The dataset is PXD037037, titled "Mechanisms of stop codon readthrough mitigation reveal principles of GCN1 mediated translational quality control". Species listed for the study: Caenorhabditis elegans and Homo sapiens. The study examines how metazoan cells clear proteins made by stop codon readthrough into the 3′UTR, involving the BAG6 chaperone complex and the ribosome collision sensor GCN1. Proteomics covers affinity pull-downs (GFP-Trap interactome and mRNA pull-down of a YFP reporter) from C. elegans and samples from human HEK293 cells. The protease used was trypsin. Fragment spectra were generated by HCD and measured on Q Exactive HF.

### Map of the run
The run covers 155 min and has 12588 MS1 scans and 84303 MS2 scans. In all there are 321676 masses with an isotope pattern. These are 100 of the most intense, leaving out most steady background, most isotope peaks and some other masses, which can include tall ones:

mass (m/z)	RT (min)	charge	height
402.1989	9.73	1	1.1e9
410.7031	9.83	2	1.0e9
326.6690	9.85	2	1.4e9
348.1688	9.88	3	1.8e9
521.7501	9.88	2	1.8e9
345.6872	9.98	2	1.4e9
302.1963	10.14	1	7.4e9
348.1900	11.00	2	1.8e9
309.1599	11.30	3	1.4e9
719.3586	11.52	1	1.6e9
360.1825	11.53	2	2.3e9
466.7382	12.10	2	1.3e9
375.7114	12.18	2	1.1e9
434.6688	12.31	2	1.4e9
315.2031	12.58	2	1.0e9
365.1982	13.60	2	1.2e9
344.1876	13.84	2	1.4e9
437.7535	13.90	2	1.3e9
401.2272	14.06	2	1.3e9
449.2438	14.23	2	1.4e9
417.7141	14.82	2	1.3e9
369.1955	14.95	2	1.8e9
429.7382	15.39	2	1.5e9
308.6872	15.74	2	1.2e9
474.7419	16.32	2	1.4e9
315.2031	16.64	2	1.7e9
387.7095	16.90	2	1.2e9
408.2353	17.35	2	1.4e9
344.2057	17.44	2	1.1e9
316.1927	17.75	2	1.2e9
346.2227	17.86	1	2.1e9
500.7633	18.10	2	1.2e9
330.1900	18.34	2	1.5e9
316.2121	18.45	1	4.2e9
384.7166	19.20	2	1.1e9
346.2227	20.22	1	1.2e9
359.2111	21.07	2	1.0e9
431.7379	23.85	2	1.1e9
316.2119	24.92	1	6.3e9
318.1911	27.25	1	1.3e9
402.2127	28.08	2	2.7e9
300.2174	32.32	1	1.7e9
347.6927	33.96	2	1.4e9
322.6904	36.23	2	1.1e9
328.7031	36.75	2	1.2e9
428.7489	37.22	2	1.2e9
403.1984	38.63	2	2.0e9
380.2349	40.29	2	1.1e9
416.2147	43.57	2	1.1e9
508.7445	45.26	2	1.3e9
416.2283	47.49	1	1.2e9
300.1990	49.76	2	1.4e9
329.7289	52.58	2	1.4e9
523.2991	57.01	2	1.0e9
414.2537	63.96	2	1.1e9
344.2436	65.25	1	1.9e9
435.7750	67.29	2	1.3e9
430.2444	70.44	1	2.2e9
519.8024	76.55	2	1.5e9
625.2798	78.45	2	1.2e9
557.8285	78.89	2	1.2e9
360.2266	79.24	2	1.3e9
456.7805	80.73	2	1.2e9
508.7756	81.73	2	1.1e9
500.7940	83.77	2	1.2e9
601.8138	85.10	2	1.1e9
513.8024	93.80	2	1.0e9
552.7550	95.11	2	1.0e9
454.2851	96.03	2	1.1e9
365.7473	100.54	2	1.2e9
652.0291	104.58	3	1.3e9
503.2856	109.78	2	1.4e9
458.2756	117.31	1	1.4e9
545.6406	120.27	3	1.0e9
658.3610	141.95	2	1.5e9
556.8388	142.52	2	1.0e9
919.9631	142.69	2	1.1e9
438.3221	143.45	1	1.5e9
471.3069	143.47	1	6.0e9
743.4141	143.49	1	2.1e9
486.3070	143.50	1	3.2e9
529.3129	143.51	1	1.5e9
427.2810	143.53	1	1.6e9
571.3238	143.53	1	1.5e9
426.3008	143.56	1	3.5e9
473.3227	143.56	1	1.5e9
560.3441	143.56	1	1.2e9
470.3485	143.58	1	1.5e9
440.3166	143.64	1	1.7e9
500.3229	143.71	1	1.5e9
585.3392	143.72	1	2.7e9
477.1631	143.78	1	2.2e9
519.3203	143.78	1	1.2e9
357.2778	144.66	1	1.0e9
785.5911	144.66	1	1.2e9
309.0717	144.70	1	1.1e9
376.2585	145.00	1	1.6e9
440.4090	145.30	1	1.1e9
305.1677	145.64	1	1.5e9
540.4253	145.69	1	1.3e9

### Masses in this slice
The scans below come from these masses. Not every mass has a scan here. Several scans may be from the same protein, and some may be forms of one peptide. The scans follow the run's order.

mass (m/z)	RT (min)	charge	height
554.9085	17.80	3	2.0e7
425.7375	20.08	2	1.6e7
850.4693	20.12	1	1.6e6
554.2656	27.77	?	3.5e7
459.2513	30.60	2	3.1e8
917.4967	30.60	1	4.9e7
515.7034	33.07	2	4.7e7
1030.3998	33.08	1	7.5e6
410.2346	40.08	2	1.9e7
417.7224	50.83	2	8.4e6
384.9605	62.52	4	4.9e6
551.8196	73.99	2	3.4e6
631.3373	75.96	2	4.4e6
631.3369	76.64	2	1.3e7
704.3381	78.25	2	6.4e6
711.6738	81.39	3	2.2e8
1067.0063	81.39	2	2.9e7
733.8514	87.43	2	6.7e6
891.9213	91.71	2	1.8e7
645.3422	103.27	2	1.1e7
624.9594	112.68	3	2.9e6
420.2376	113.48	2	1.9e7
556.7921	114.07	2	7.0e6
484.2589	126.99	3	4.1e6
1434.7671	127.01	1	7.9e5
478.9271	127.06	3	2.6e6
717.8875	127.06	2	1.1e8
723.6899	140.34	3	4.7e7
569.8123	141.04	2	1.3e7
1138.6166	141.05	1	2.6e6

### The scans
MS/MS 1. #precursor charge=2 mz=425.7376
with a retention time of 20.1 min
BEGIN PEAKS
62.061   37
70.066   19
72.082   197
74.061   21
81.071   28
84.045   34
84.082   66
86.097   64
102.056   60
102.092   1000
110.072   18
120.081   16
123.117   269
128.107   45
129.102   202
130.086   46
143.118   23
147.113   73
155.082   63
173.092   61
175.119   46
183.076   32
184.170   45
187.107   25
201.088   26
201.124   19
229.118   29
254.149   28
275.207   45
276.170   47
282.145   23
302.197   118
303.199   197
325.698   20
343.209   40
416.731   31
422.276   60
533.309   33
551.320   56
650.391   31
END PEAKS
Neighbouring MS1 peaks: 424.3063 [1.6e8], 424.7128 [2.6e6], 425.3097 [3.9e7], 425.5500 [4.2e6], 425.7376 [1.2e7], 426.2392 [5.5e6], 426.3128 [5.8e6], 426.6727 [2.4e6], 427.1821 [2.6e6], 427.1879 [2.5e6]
Interpretation: EAVEFKK
Confidence in the match: 99%
From: ATP synthase F(0) complex subunit B2, mitochondrial (asb-2, Q19126)
Ion assignments: y1-H2O = 129.102, imm. V = 72.082, y1 = 147.113, imm. K-NH3 = 84.082, a2 = 173.092, y3 = 422.276, a1 = 102.056, y4 = 551.320, y1-NH3 = 130.086, y2 = 275.207, imm. E-H2O = 84.045, y4-H2O = 533.309, b2-H2O = 183.076, y5 = 650.391, precursor-H2O 2+ = 416.731, b2 = 201.088, b3-H2O = 282.145, y5 2+ = 325.698, imm. F = 120.081

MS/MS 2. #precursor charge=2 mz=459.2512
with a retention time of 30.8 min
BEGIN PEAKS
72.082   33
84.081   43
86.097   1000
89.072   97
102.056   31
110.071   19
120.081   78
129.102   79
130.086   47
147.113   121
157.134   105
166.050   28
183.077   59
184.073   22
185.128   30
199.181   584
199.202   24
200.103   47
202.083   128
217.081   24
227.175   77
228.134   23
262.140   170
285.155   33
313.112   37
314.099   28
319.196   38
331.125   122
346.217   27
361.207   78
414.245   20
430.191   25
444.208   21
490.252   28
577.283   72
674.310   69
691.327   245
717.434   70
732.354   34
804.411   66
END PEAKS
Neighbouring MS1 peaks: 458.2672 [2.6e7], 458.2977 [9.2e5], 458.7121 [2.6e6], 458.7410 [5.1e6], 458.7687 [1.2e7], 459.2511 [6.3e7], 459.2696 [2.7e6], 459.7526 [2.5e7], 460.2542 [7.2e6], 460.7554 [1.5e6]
Interpretation: LINSEVDK
Confidence in the match: 99%
From: ATP synthase F(0) complex subunit B2, mitochondrial (asb-2, Q19126)
Ion assignments: imm. L/I = 86.097, a2 = 199.181, y6 = 691.327, y2 = 262.140, int(NS) = 202.083, int(NSE) = 331.125, y1 = 147.113, y1-H2O = 129.102, y3 = 361.207, b2 = 227.175, y5 = 577.283, y7 = 804.411, y1-NH3 = 130.086, imm. K-NH3 = 84.081, int(NSE-H2O) = 313.112, imm. V = 72.082, imm. E = 102.056, y4 = 490.252, int(NSEV) = 430.191, int(SE) = 217.081, int(IN) = 228.134, int(NS-H2O) = 184.073, int(INSE) = 444.208

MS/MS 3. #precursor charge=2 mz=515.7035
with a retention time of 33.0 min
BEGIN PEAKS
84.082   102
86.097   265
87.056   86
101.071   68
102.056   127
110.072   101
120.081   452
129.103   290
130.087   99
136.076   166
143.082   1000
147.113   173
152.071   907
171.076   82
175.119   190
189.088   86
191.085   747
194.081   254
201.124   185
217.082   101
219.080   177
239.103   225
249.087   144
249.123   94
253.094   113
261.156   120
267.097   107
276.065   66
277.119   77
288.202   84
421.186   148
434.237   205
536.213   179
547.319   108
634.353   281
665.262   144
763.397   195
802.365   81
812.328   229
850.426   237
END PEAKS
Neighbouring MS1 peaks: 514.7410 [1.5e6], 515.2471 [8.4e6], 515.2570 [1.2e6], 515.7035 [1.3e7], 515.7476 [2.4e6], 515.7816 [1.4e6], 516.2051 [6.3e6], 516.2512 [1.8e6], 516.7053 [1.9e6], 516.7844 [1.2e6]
Interpretation: SMFEDC[Carbamidomethyl]NK
Confidence in the match: 99%
From: ATP synthase F(0) complex subunit B2, mitochondrial (asb-2, Q19126)
Ion assignments: a2 = 191.085, imm. F = 120.081, y1-H2O = 129.103, y6 = 812.328, y4 = 536.213, b2 = 219.080, y1 = 147.113, y3 = 421.186, y5 = 665.262, imm. E = 102.056, y2 = 261.156, imm. K-NH3 = 84.082, y1-NH3 = 130.087, imm. N = 87.056

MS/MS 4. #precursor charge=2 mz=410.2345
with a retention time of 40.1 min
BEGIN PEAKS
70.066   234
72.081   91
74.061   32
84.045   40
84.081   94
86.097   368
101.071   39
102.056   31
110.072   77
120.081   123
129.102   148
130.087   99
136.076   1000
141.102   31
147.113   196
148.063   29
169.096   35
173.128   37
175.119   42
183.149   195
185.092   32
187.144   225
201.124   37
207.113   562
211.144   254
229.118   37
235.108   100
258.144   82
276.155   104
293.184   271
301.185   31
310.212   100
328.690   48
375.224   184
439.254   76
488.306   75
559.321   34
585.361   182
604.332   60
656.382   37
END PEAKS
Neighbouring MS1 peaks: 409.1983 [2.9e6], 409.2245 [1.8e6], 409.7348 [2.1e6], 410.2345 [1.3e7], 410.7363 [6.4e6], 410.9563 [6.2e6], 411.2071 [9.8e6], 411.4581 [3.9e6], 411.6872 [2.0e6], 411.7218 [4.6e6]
Interpretation: YAPIVEK
Confidence in the match: 99%
From: Probable glutathione S-transferase gst-36 (gst-36, Q09607) (or a close relative)
Ion assignments: imm. Y = 136.076, a2 = 207.113, imm. L/I = 86.097, y5 2+ = 293.184, int(PI) = 211.144, imm. P = 70.066, y1 = 147.113, int(PI-CO) = 183.149, y3 = 375.224, y5 = 585.361, y1-H2O = 129.102, y2 = 276.155, b2 = 235.108, int(PIV) = 310.212, y1-NH3 = 130.087, imm. K-NH3 = 84.081, imm. V = 72.081, y2-H2O = 258.144, int(PIVE) = 439.254, y4 = 488.306, imm. E-H2O = 84.045, int(VE) = 229.118, int(VE-CO) = 201.124, int(AP) = 169.096, imm. E = 102.056, int(AP-CO) = 141.102

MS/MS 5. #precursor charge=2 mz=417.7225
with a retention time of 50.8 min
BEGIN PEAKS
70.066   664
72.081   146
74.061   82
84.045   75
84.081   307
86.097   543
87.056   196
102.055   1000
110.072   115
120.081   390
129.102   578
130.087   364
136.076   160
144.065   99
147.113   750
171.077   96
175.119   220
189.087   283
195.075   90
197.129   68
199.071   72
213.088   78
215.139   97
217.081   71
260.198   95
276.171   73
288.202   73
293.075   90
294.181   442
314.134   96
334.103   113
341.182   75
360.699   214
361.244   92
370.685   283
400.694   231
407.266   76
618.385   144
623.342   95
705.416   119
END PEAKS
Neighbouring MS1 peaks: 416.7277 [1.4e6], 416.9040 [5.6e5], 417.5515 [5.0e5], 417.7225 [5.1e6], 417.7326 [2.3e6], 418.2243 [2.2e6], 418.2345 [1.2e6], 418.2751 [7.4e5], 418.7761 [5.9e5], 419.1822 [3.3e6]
Interpretation: NPDTIFK
Confidence in the match: 95%
From: CUB-like domain-containing protein (C29F3.7, O17616)
Ion assignments: y1 = 147.113, imm. P = 70.066, y1-H2O = 129.102, imm. L/I = 86.097, y2 = 294.181, imm. F = 120.081, y1-NH3 = 130.087, imm. K-NH3 = 84.081, int(DT-CO) = 189.087, y6 2+ = 360.699, a1 = 87.056, int(TI) = 215.139, int(PDT) = 314.134, y5 = 623.342, b2-NH3 = 195.075, imm. T = 74.061, int(PD) = 213.088, y3 = 407.266, y2-H2O = 276.171, int(DT-H2O) = 199.071, int(DT) = 217.081, int(TI-H2O) = 197.129

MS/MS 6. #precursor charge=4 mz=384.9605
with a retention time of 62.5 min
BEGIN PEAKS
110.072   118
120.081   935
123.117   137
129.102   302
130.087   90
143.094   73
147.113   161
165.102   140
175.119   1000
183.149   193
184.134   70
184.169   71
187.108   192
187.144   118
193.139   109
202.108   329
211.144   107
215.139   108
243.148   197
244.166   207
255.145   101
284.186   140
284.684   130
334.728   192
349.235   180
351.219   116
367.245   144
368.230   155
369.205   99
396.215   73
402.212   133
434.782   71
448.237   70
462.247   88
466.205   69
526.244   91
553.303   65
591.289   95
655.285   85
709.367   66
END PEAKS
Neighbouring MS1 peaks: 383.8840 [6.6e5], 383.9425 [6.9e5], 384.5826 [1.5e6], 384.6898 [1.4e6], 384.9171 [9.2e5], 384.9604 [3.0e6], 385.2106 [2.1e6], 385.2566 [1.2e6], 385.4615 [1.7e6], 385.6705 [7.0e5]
Interpretation: FQGVPLK[Carboxymethyl]GEAHAPK
Confidence in the match: 40%
From: ATP synthase F(0) complex subunit B2, mitochondrial (asb-2, Q19126), if the peptide is right
Ion assignments: imm. F = 120.081, y1-H2O = 129.102, y2 = 244.166, y1 = 147.113, imm. H = 110.072, y10 3+ = 369.205, y1-NH3 = 130.087, y8 2+ = 448.237, y7 = 709.367, y10 2+ = 553.303

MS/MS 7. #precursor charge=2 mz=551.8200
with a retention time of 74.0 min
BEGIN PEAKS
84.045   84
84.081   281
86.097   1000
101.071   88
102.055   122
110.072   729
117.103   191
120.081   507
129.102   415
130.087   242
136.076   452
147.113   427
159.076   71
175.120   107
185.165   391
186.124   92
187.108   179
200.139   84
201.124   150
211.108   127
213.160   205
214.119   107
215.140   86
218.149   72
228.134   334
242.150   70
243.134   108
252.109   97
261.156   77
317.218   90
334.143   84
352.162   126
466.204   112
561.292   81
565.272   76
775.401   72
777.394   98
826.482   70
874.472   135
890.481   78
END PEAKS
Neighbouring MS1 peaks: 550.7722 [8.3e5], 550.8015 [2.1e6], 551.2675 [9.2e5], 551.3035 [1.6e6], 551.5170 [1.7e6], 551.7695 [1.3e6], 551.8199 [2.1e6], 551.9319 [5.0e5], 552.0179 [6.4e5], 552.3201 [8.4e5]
Interpretation: VLLGM[Oxidation]IQANK
Confidence in the match: 90%
From: Probable glutathione S-transferase gst-36 (gst-36, Q09607)
Ion assignments: imm. L/I = 86.097, y1 = 147.113, y1-H2O = 129.102, a2 = 185.165, imm. K-NH3 = 84.081, y1-NH3 = 130.087, b2 = 213.160, y7 = 777.394, imm. Q = 101.071, imm. Q-NH3 = 84.045, y8 = 890.481, y2 = 261.156, y8-CH4SO = 826.482

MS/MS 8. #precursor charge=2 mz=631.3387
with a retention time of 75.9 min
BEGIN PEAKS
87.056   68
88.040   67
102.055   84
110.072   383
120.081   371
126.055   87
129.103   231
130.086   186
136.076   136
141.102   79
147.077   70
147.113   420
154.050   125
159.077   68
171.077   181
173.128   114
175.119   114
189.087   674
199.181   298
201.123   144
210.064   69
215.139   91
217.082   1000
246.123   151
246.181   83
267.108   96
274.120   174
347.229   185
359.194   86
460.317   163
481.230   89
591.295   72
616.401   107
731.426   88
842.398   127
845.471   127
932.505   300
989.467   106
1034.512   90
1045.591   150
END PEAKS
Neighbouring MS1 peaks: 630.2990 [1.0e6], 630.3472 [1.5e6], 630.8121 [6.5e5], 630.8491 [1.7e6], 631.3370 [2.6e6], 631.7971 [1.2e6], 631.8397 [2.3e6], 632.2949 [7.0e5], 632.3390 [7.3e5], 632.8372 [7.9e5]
Interpretation: SELSNN[Deamidated]GVLTVK
Confidence in the match: 98%
From: SHSP domain-containing protein (hsp-17, Q20660)
Ion assignments: b2 = 217.082, a2 = 189.087, y1 = 147.113, y9 = 932.505, y1-H2O = 129.103, y1-NH3 = 130.086, y3 = 347.229, y4 = 460.317, y10 = 1045.591, int(LS) = 201.123, y8 = 845.471, int(LS-CO) = 173.128, y6 = 616.401, int(LT) = 215.139, y7 = 731.426, imm. E = 102.055, y2 = 246.181, imm. N = 87.056

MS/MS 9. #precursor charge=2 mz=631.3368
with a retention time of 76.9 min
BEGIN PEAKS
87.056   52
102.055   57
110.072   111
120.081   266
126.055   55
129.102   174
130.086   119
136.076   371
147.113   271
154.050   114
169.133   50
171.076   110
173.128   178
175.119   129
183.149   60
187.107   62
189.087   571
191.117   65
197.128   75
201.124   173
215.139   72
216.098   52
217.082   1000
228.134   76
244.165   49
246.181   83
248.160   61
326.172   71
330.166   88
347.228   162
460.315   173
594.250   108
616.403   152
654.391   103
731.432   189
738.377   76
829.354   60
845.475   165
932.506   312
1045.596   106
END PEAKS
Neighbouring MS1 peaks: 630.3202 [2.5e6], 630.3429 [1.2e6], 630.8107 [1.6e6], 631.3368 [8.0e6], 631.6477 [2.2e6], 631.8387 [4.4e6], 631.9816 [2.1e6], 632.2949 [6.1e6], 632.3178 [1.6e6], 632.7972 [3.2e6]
The same precursor as scan 8. Recurring here: that scan's y2, y3, y4, y6, y7, y8, y9 and y10.
Interpretation: SELSNN[Deamidated]GVLTVK
Confidence in the match: 99%
From: SHSP domain-containing protein (hsp-17, Q20660)
Ion assignments: b2 = 217.082, a2 = 189.087, y9 = 932.506, y1 = 147.113, y7 = 731.432, int(LS-CO) = 173.128, y1-H2O = 129.102, int(LS) = 201.124, y4 = 460.315, y8 = 845.475, y3 = 347.228, y6 = 616.403, y1-NH3 = 130.086, y10 = 1045.596, b3 = 330.166, y2 = 246.181, int(LT-H2O) = 197.128, int(LT) = 215.139, imm. E = 102.055, imm. N = 87.056

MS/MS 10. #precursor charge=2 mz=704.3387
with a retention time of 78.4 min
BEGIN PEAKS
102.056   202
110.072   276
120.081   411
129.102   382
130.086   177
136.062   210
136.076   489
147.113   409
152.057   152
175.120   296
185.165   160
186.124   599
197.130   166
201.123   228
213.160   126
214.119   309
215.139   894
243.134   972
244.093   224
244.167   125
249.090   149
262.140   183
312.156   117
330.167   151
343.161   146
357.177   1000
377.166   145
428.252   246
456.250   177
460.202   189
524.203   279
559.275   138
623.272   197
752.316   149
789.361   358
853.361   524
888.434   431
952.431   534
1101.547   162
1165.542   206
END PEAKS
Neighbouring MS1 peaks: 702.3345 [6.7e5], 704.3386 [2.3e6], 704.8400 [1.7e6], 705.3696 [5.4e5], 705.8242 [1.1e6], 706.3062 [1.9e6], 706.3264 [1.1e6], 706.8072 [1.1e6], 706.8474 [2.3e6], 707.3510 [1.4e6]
Interpretation: IENVVTEVM[Oxidation]DDK
Confidence in the match: 99%
From: Laminin subunit beta-1 (lam-1, O44565)
Ion assignments: b3 = 357.177, b2 = 243.134, a2 = 215.139, int(NV-CO) = 186.124, y8 = 952.431, y7 = 853.361, y8-CH4SO = 888.434, y1 = 147.113, y1-H2O = 129.102, y7-CH4SO = 789.361, int(NV) = 214.119, y4 = 524.203, a4 = 428.252, int(VT) = 201.123, int(EN) = 244.093, y10 = 1165.542, imm. E = 102.056, y5 = 623.272, y4-CH4SO = 460.202, y2 = 262.140, b4 = 456.250, y1-NH3 = 130.086, y10-CH4SO = 1101.547, int(VTE) = 330.167, y6 = 752.316, int(ENV) = 343.161, y3 = 377.166, y5-CH4SO = 559.275, int(VTE-H2O) = 312.156

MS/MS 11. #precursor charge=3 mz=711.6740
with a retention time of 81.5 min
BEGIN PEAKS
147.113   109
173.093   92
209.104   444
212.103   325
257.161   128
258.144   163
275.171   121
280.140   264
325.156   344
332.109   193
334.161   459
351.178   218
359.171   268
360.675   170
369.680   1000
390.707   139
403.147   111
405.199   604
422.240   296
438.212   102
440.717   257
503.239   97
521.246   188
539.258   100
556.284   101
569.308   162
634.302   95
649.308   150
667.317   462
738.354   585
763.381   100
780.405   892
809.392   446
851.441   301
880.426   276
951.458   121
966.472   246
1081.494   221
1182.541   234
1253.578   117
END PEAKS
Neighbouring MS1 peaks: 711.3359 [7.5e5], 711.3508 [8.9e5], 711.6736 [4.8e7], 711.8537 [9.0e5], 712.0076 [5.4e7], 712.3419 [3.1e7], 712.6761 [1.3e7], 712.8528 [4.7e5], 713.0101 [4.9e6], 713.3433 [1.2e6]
Interpretation: AHAASTQAAAATDDAPNFFQK
Confidence in the match: 99%
From: ATP synthase F(0) complex subunit B2, mitochondrial (asb-2, Q19126)
Ion assignments: b8 2+ = 369.680, y6 = 780.405, b9 2+ = 405.199, b8 = 738.354, b7 = 667.317, b7 2+ = 334.161, b9 = 809.392, b2 = 209.104, b7-H2O 2+ = 325.156, int(PN) = 212.103, y7 = 851.441, y3 = 422.240, b10 = 880.426, int(PNF) = 359.171, b3 = 280.140, b10 2+ = 440.717, y8 = 966.472, y10 = 1182.541, y9 = 1081.494, b4 = 351.178, int(TDD) = 332.109, b6-H2O = 521.246, b8-H2O 2+ = 360.675, y2-NH3 = 258.144, y4 = 569.308, b7-H2O = 649.308, y6 2+ = 390.707, y2-H2O = 257.161, b11 = 951.458, y2 = 275.171, y11 = 1253.578, int(ATDD) = 403.147, y1 = 147.113, b5 = 438.212, b6 = 539.258, y6-NH3 = 763.381, int(PNFFQ) = 634.302, int(AT) = 173.093

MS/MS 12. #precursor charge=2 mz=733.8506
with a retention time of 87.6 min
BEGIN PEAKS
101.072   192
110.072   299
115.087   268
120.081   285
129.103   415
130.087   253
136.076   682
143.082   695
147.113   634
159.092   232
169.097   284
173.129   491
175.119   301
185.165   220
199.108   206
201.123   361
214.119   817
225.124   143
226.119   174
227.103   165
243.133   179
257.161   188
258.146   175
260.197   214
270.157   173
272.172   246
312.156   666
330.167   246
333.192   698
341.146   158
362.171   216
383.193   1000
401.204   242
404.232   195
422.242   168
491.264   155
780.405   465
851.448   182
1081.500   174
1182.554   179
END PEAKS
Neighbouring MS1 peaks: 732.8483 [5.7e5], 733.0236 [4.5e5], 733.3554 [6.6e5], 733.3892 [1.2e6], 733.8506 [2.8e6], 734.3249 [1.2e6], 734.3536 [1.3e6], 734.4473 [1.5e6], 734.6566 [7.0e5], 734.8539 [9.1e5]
Relative to scan 11, the neutral mass is about 666.31 Da lighter. The peaks in common include scan 11's y1, y3, y6, y7, y9 and y10. Shifted by that mass: scan 11's b9 to 143.082 (b2 here), b10 to 214.119 (b3 here).
Interpretation: AAAATDDAPNFFQK
Confidence in the match: 99%
From: ATP synthase F(0) complex subunit B2, mitochondrial (asb-2, Q19126)
Ion assignments: b3 = 214.119, b2 = 143.082, y1 = 147.113, y6 = 780.405, y1-H2O = 129.103, imm. F = 120.081, a2 = 115.087, y1-NH3 = 130.087, y3-H2O = 404.232, imm. Q = 101.072, y2-H2O = 257.161, y7 = 851.448, y10 = 1182.554, y2-NH3 = 258.146, y9 = 1081.500, y3 = 422.242

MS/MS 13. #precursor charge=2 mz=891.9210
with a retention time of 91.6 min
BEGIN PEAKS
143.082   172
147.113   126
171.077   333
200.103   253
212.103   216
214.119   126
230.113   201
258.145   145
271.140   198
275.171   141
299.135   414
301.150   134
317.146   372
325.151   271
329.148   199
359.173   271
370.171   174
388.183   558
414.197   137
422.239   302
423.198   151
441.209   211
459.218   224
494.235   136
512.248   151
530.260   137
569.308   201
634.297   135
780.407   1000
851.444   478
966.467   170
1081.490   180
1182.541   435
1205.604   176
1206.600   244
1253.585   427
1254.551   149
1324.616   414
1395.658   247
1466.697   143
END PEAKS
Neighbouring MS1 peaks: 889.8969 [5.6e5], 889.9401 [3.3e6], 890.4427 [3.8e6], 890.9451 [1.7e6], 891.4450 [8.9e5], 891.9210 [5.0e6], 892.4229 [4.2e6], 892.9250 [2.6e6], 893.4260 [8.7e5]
Against scan 12, this peptide measures about 316.14 Da heavier. Recurring here: that scan's y1, y3, y6, y7, y9 and y10. Moved by the same mass: scan 12's b2 to 459.218 (b5 here), b3 to 530.260 (b6 here).
Interpretation: STQAAAATDDAPNFFQK
Confidence in the match: 99%
From: ATP synthase F(0) complex subunit B2, mitochondrial (asb-2, Q19126)
Ion assignments: y6 = 780.407, b4 = 388.183, y7 = 851.444, y10 = 1182.541, y11 = 1253.585, b3-H2O = 299.135, y12 = 1324.616, b3 = 317.146, b2-H2O = 171.077, y3 = 422.239, int(PNF) = 359.173, int(QA) = 200.103, y13 = 1395.658, b5 = 459.218, int(PN) = 212.103, b5-H2O = 441.209, int(TQ) = 230.113, y4 = 569.308, int(QAA) = 271.140, y9 = 1081.490, b4-H2O = 370.171, int(AA) = 143.082, y8 = 966.467, b6-H2O = 512.248, y2-NH3 = 258.145, y14 = 1466.697, y2 = 275.171, b6 = 530.260, int(PNFFQ) = 634.297, int(TQA) = 301.150, int(AAA) = 214.119, y1 = 147.113

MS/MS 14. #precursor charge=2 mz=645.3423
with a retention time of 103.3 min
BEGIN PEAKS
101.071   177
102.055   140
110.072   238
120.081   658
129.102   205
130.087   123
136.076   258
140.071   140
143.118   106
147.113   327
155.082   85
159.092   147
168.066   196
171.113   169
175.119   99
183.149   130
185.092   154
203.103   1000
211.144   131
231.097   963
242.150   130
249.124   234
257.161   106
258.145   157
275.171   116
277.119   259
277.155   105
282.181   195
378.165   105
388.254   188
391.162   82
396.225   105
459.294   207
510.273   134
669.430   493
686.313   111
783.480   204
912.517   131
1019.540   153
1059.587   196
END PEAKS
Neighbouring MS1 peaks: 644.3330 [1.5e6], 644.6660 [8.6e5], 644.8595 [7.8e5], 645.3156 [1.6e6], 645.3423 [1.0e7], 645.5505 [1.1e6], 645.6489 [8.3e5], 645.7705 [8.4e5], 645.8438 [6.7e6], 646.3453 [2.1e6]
Interpretation: TEFENPLALQK
Confidence in the match: 99%
From: Zinc finger protein ztf-7 (ztf-7, Q20448)
Ion assignments: a2 = 203.103, b2 = 231.097, imm. F = 120.081, y6 = 669.430, y1 = 147.113, int(EF) = 277.119, int(EF-CO) = 249.124, y4 = 459.294, y1-H2O = 129.102, y7 = 783.480, y9 = 1059.587, int(PLA) = 282.181, y3 = 388.254, imm. Q = 101.071, y2-NH3 = 258.145, imm. E = 102.055, int(PL) = 211.144, y8 = 912.517, int(PL-CO) = 183.149, int(LQ) = 242.150, y1-NH3 = 130.087, y2 = 275.171, y2-H2O = 257.161, b3 = 378.165, int(NPLA) = 396.225, int(FEN) = 391.162

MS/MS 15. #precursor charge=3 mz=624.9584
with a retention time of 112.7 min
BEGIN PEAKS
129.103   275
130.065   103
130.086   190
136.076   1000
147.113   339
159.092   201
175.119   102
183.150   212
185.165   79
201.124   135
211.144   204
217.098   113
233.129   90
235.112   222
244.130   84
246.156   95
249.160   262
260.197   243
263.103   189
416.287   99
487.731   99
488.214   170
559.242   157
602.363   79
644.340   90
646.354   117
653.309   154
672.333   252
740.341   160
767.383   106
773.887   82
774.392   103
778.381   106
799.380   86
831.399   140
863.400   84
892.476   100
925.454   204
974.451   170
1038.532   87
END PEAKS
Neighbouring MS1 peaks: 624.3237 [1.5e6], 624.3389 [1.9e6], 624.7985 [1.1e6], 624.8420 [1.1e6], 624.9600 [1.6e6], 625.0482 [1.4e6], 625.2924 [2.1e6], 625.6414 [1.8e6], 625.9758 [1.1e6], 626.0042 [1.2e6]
Interpretation: FDDERFGM[Oxidation]EQWGVLK
Confidence in the match: 90%
From: Probable glutathione S-transferase gst-36 (gst-36, Q09607)
Ion assignments: y1 = 147.113, y1-H2O = 129.103, y2 = 260.197, imm. W = 159.092, y1-NH3 = 130.086, b2 = 263.103, y14-CH4SO 2+ = 831.399, y4 = 416.287, y14 2+ = 863.400, y5 = 602.363

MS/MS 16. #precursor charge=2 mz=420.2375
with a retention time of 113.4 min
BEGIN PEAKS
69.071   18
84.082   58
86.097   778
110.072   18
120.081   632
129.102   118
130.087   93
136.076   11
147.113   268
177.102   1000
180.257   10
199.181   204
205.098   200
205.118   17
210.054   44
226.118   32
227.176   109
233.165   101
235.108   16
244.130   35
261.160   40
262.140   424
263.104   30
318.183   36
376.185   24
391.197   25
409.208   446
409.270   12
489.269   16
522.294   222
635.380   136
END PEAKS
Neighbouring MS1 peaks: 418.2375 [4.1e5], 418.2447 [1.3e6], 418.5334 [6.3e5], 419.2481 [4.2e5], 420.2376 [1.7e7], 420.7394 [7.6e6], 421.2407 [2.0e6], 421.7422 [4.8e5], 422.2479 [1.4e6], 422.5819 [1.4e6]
Interpretation: GFLLFDK
Confidence in the match: 50%
Alternative assignments: GFIIFDK, 50%
From: CUB-like domain-containing protein (C29F3.7, O17616)
Ion assignments (top candidate): a2 = 177.102, imm. L/I = 86.097, imm. F = 120.081, y3 = 409.208, y2 = 262.140, y1 = 147.113, y4 = 522.294, int(LL-CO) = 199.181, b2 = 205.098, y5 = 635.380, y1-H2O = 129.102, int(LL) = 227.176, int(FL-CO) = 233.165, y1-NH3 = 130.087, imm. K-NH3 = 84.082, int(FL) = 261.160, b3 = 318.183, y2-H2O = 244.130, int(FD) = 263.104, y3-H2O = 391.197, int(LFD) = 376.185, int(FD-CO) = 235.108, int(LLFD) = 489.269

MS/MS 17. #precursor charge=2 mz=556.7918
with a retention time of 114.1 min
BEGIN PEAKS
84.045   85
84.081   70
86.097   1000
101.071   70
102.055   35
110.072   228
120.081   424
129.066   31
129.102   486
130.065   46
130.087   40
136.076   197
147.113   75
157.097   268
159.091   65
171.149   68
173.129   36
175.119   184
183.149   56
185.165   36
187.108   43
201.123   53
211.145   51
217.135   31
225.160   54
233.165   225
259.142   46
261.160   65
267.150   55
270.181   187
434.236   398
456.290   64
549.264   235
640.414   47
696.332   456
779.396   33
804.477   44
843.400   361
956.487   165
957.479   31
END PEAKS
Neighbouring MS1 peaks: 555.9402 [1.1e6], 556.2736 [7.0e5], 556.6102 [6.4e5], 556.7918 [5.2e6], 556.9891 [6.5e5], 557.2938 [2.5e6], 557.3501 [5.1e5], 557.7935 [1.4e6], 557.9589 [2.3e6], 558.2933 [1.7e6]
Interpretation: GVLFFDGTTR
Confidence in the match: 99%
From: CUB-like domain-containing protein (C29F3.7, O17616)
Ion assignments: imm. L/I = 86.097, a2 = 129.102, y6 = 696.332, imm. F = 120.081, y4 = 434.236, y7 = 843.400, b2 = 157.097, y5 = 549.264, int(LF-CO) = 233.165, b3 = 270.181, y1 = 175.119, y8 = 956.487, int(LF) = 261.160, y2-NH3 = 259.142

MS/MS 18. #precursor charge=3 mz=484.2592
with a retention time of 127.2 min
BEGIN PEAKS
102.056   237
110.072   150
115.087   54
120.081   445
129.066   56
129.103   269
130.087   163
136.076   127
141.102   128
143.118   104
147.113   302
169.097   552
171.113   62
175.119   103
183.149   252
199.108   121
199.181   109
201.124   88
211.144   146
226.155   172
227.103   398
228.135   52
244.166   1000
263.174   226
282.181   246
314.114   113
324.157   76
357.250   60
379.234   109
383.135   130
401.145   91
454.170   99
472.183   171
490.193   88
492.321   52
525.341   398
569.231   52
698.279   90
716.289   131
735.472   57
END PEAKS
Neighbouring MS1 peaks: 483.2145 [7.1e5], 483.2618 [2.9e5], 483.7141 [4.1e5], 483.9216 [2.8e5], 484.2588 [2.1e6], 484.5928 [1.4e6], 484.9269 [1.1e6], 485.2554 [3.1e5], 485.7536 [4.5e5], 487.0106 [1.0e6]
Interpretation: EW[Oxidation]SAPEPLPAIPK
Confidence in the match: 75%
From: ATP synthase F(0) complex subunit B2, mitochondrial (asb-2, Q19126), if the peptide is right
Ion assignments: y2 = 244.166, int(AP) = 169.097, int(PE) = 227.103, y5 = 525.341, y1 = 147.113, y1-H2O = 129.103, int(PL-CO) = 183.149, int(LPA) = 282.181, a1 = 102.056, y5 2+ = 263.174, y2-H2O = 226.155, b4-H2O = 472.183, y1-NH3 = 130.087, int(PL) = 211.144, b6 = 716.289, int(AP-CO) = 141.102, int(PE-CO) = 199.108, b2-H2O = 314.114, int(PLPA) = 379.234, b3-H2O = 401.145, b6-H2O = 698.279, b4 = 490.193, int(PEP) = 324.157, y3 = 357.250, y7 = 735.472, int(PLPAI) = 492.321, b5-H2O = 569.231

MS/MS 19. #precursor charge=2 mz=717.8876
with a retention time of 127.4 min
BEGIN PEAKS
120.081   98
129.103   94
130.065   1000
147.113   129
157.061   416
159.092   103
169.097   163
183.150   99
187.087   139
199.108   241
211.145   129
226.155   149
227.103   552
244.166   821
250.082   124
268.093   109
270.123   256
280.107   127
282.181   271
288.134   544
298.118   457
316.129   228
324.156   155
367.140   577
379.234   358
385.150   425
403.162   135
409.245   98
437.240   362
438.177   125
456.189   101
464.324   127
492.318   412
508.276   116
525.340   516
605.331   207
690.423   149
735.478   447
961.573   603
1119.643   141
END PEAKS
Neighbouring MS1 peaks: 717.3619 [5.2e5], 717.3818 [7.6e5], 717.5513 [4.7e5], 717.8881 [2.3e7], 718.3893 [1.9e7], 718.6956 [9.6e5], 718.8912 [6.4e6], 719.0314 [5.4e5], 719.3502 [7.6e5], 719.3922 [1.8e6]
Interpretation: EWSAPEPLPAIPK
Confidence in the match: 99%
From: ATP synthase F(0) complex subunit B2, mitochondrial (asb-2, Q19126)
Ion assignments: y2 = 244.166, y9 = 961.573, int(PE) = 227.103, a2 = 288.134, y5 = 525.340, b2-H2O = 298.118, y7 = 735.478, b3-H2O = 385.150, int(PLPAI) = 492.318, int(PEPL) = 437.240, int(PLPA) = 379.234, int(LPA) = 282.181, int(PE-CO) = 199.108, b2 = 316.129, int(PEPLPA) = 605.331, int(AP) = 169.097, int(PEP) = 324.156, y2-H2O = 226.155, y11 = 1119.643, b3 = 403.162, y1 = 147.113, int(PL) = 211.145, imm. W = 159.092, b4-H2O = 456.189, int(PL-CO) = 183.150, y1-H2O = 129.103

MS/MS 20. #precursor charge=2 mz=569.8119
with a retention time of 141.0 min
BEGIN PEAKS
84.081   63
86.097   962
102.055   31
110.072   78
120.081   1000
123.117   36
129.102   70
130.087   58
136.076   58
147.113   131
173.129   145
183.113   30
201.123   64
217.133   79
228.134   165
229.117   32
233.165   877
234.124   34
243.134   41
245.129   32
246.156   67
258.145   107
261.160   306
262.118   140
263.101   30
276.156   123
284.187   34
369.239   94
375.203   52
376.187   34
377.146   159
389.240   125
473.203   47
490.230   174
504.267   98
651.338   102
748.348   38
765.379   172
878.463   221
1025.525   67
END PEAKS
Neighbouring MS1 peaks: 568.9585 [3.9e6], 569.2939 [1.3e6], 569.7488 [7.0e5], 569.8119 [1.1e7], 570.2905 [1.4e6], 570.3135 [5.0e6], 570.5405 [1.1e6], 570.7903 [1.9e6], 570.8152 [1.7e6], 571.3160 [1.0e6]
Interpretation: LFLNFDIEK
Confidence in the match: 99%
From: CUB-like domain-containing protein (C29F3.7, O17616)
Ion assignments: imm. F = 120.081, imm. L/I = 86.097, a2 = 233.165, b2 = 261.160, y7 = 878.463, int(LNFD) = 490.230, y6 = 765.379, int(LN) = 228.134, int(NFD) = 377.146, int(NF) = 262.118, y1 = 147.113, y3 = 389.240, y2 = 276.156, y2-H2O = 258.145, y5 = 651.338, y4 = 504.267, y1-H2O = 129.102, y8 = 1025.525, int(DI-CO) = 201.123, imm. K-NH3 = 84.081, y1-NH3 = 130.087, int(FLN) = 375.203, int(IE) = 243.134, y6-NH3 = 748.348, int(NF-CO) = 234.124, int(FDI) = 376.187, int(DI) = 229.117, imm. E = 102.055, int(FD) = 263.101

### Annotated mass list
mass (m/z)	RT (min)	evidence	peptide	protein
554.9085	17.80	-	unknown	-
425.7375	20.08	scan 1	EAVEFKK	asb-2
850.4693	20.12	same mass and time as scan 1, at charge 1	EAVEFKK	asb-2
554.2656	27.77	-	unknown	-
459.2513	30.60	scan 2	LINSEVDK	asb-2
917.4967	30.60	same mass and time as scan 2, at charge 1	LINSEVDK	asb-2
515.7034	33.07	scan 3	SMFEDC[Carbamidomethyl]NK	asb-2
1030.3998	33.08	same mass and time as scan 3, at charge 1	SMFEDC[Carbamidomethyl]NK	asb-2
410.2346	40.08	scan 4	YAPIVEK	gst-36 (or a close relative)
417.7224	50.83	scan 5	NPDTIFK	C29F3.7
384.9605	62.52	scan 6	FQGVPLK[Carboxymethyl]GEAHAPK (only a guess)	asb-2, if the peptide is right
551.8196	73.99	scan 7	VLLGM[Oxidation]IQANK	gst-36
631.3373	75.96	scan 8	SELSNN[Deamidated]GVLTVK	hsp-17
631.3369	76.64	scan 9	SELSNN[Deamidated]GVLTVK	hsp-17
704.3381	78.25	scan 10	IENVVTEVM[Oxidation]DDK	lam-1
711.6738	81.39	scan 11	AHAASTQAAAATDDAPNFFQK	asb-2
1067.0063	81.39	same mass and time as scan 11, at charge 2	AHAASTQAAAATDDAPNFFQK	asb-2
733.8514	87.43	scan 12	AAAATDDAPNFFQK	asb-2
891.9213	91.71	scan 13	STQAAAATDDAPNFFQK	asb-2
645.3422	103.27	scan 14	TEFENPLALQK	ztf-7
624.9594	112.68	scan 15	FDDERFGM[Oxidation]EQWGVLK	gst-36
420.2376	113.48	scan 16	GFLLFDK (I or L uncertain)	C29F3.7
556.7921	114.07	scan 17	GVLFFDGTTR	C29F3.7
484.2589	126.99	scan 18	EW[Oxidation]SAPEPLPAIPK (uncertain)	asb-2, if the peptide is right
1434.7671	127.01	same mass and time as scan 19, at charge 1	EWSAPEPLPAIPK	asb-2
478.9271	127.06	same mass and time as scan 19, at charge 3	EWSAPEPLPAIPK	asb-2
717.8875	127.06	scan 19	EWSAPEPLPAIPK	asb-2
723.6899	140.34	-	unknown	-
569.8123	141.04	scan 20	LFLNFDIEK	C29F3.7
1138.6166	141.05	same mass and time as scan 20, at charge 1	LFLNFDIEK	C29F3.7

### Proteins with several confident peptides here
- Scans 1, 2, 3, 11, 12, 13 and 19: 7 peptides of ATP synthase F(0) complex subunit B2, mitochondrial (asb-2, Q19126). These scans cover residues 23-43, 62-82, 198-204 and 272-279 of its 305 residues. Scans 6 and 18 may belong here too.
- Scans 4, 7 and 15: 3 peptides of Probable glutathione S-transferase gst-36 (gst-36, Q09607). These scans cover residues 29-43, 110-119 and 134-140 of its 210 residues. 1 of the peptides could also come from a close relative.
- Scans 5, 16, 17 and 20: 4 peptides of CUB-like domain-containing protein (C29F3.7, O17616). These scans cover residues 28-34, 195-204, 394-400 and 463-471 of its 491 residues.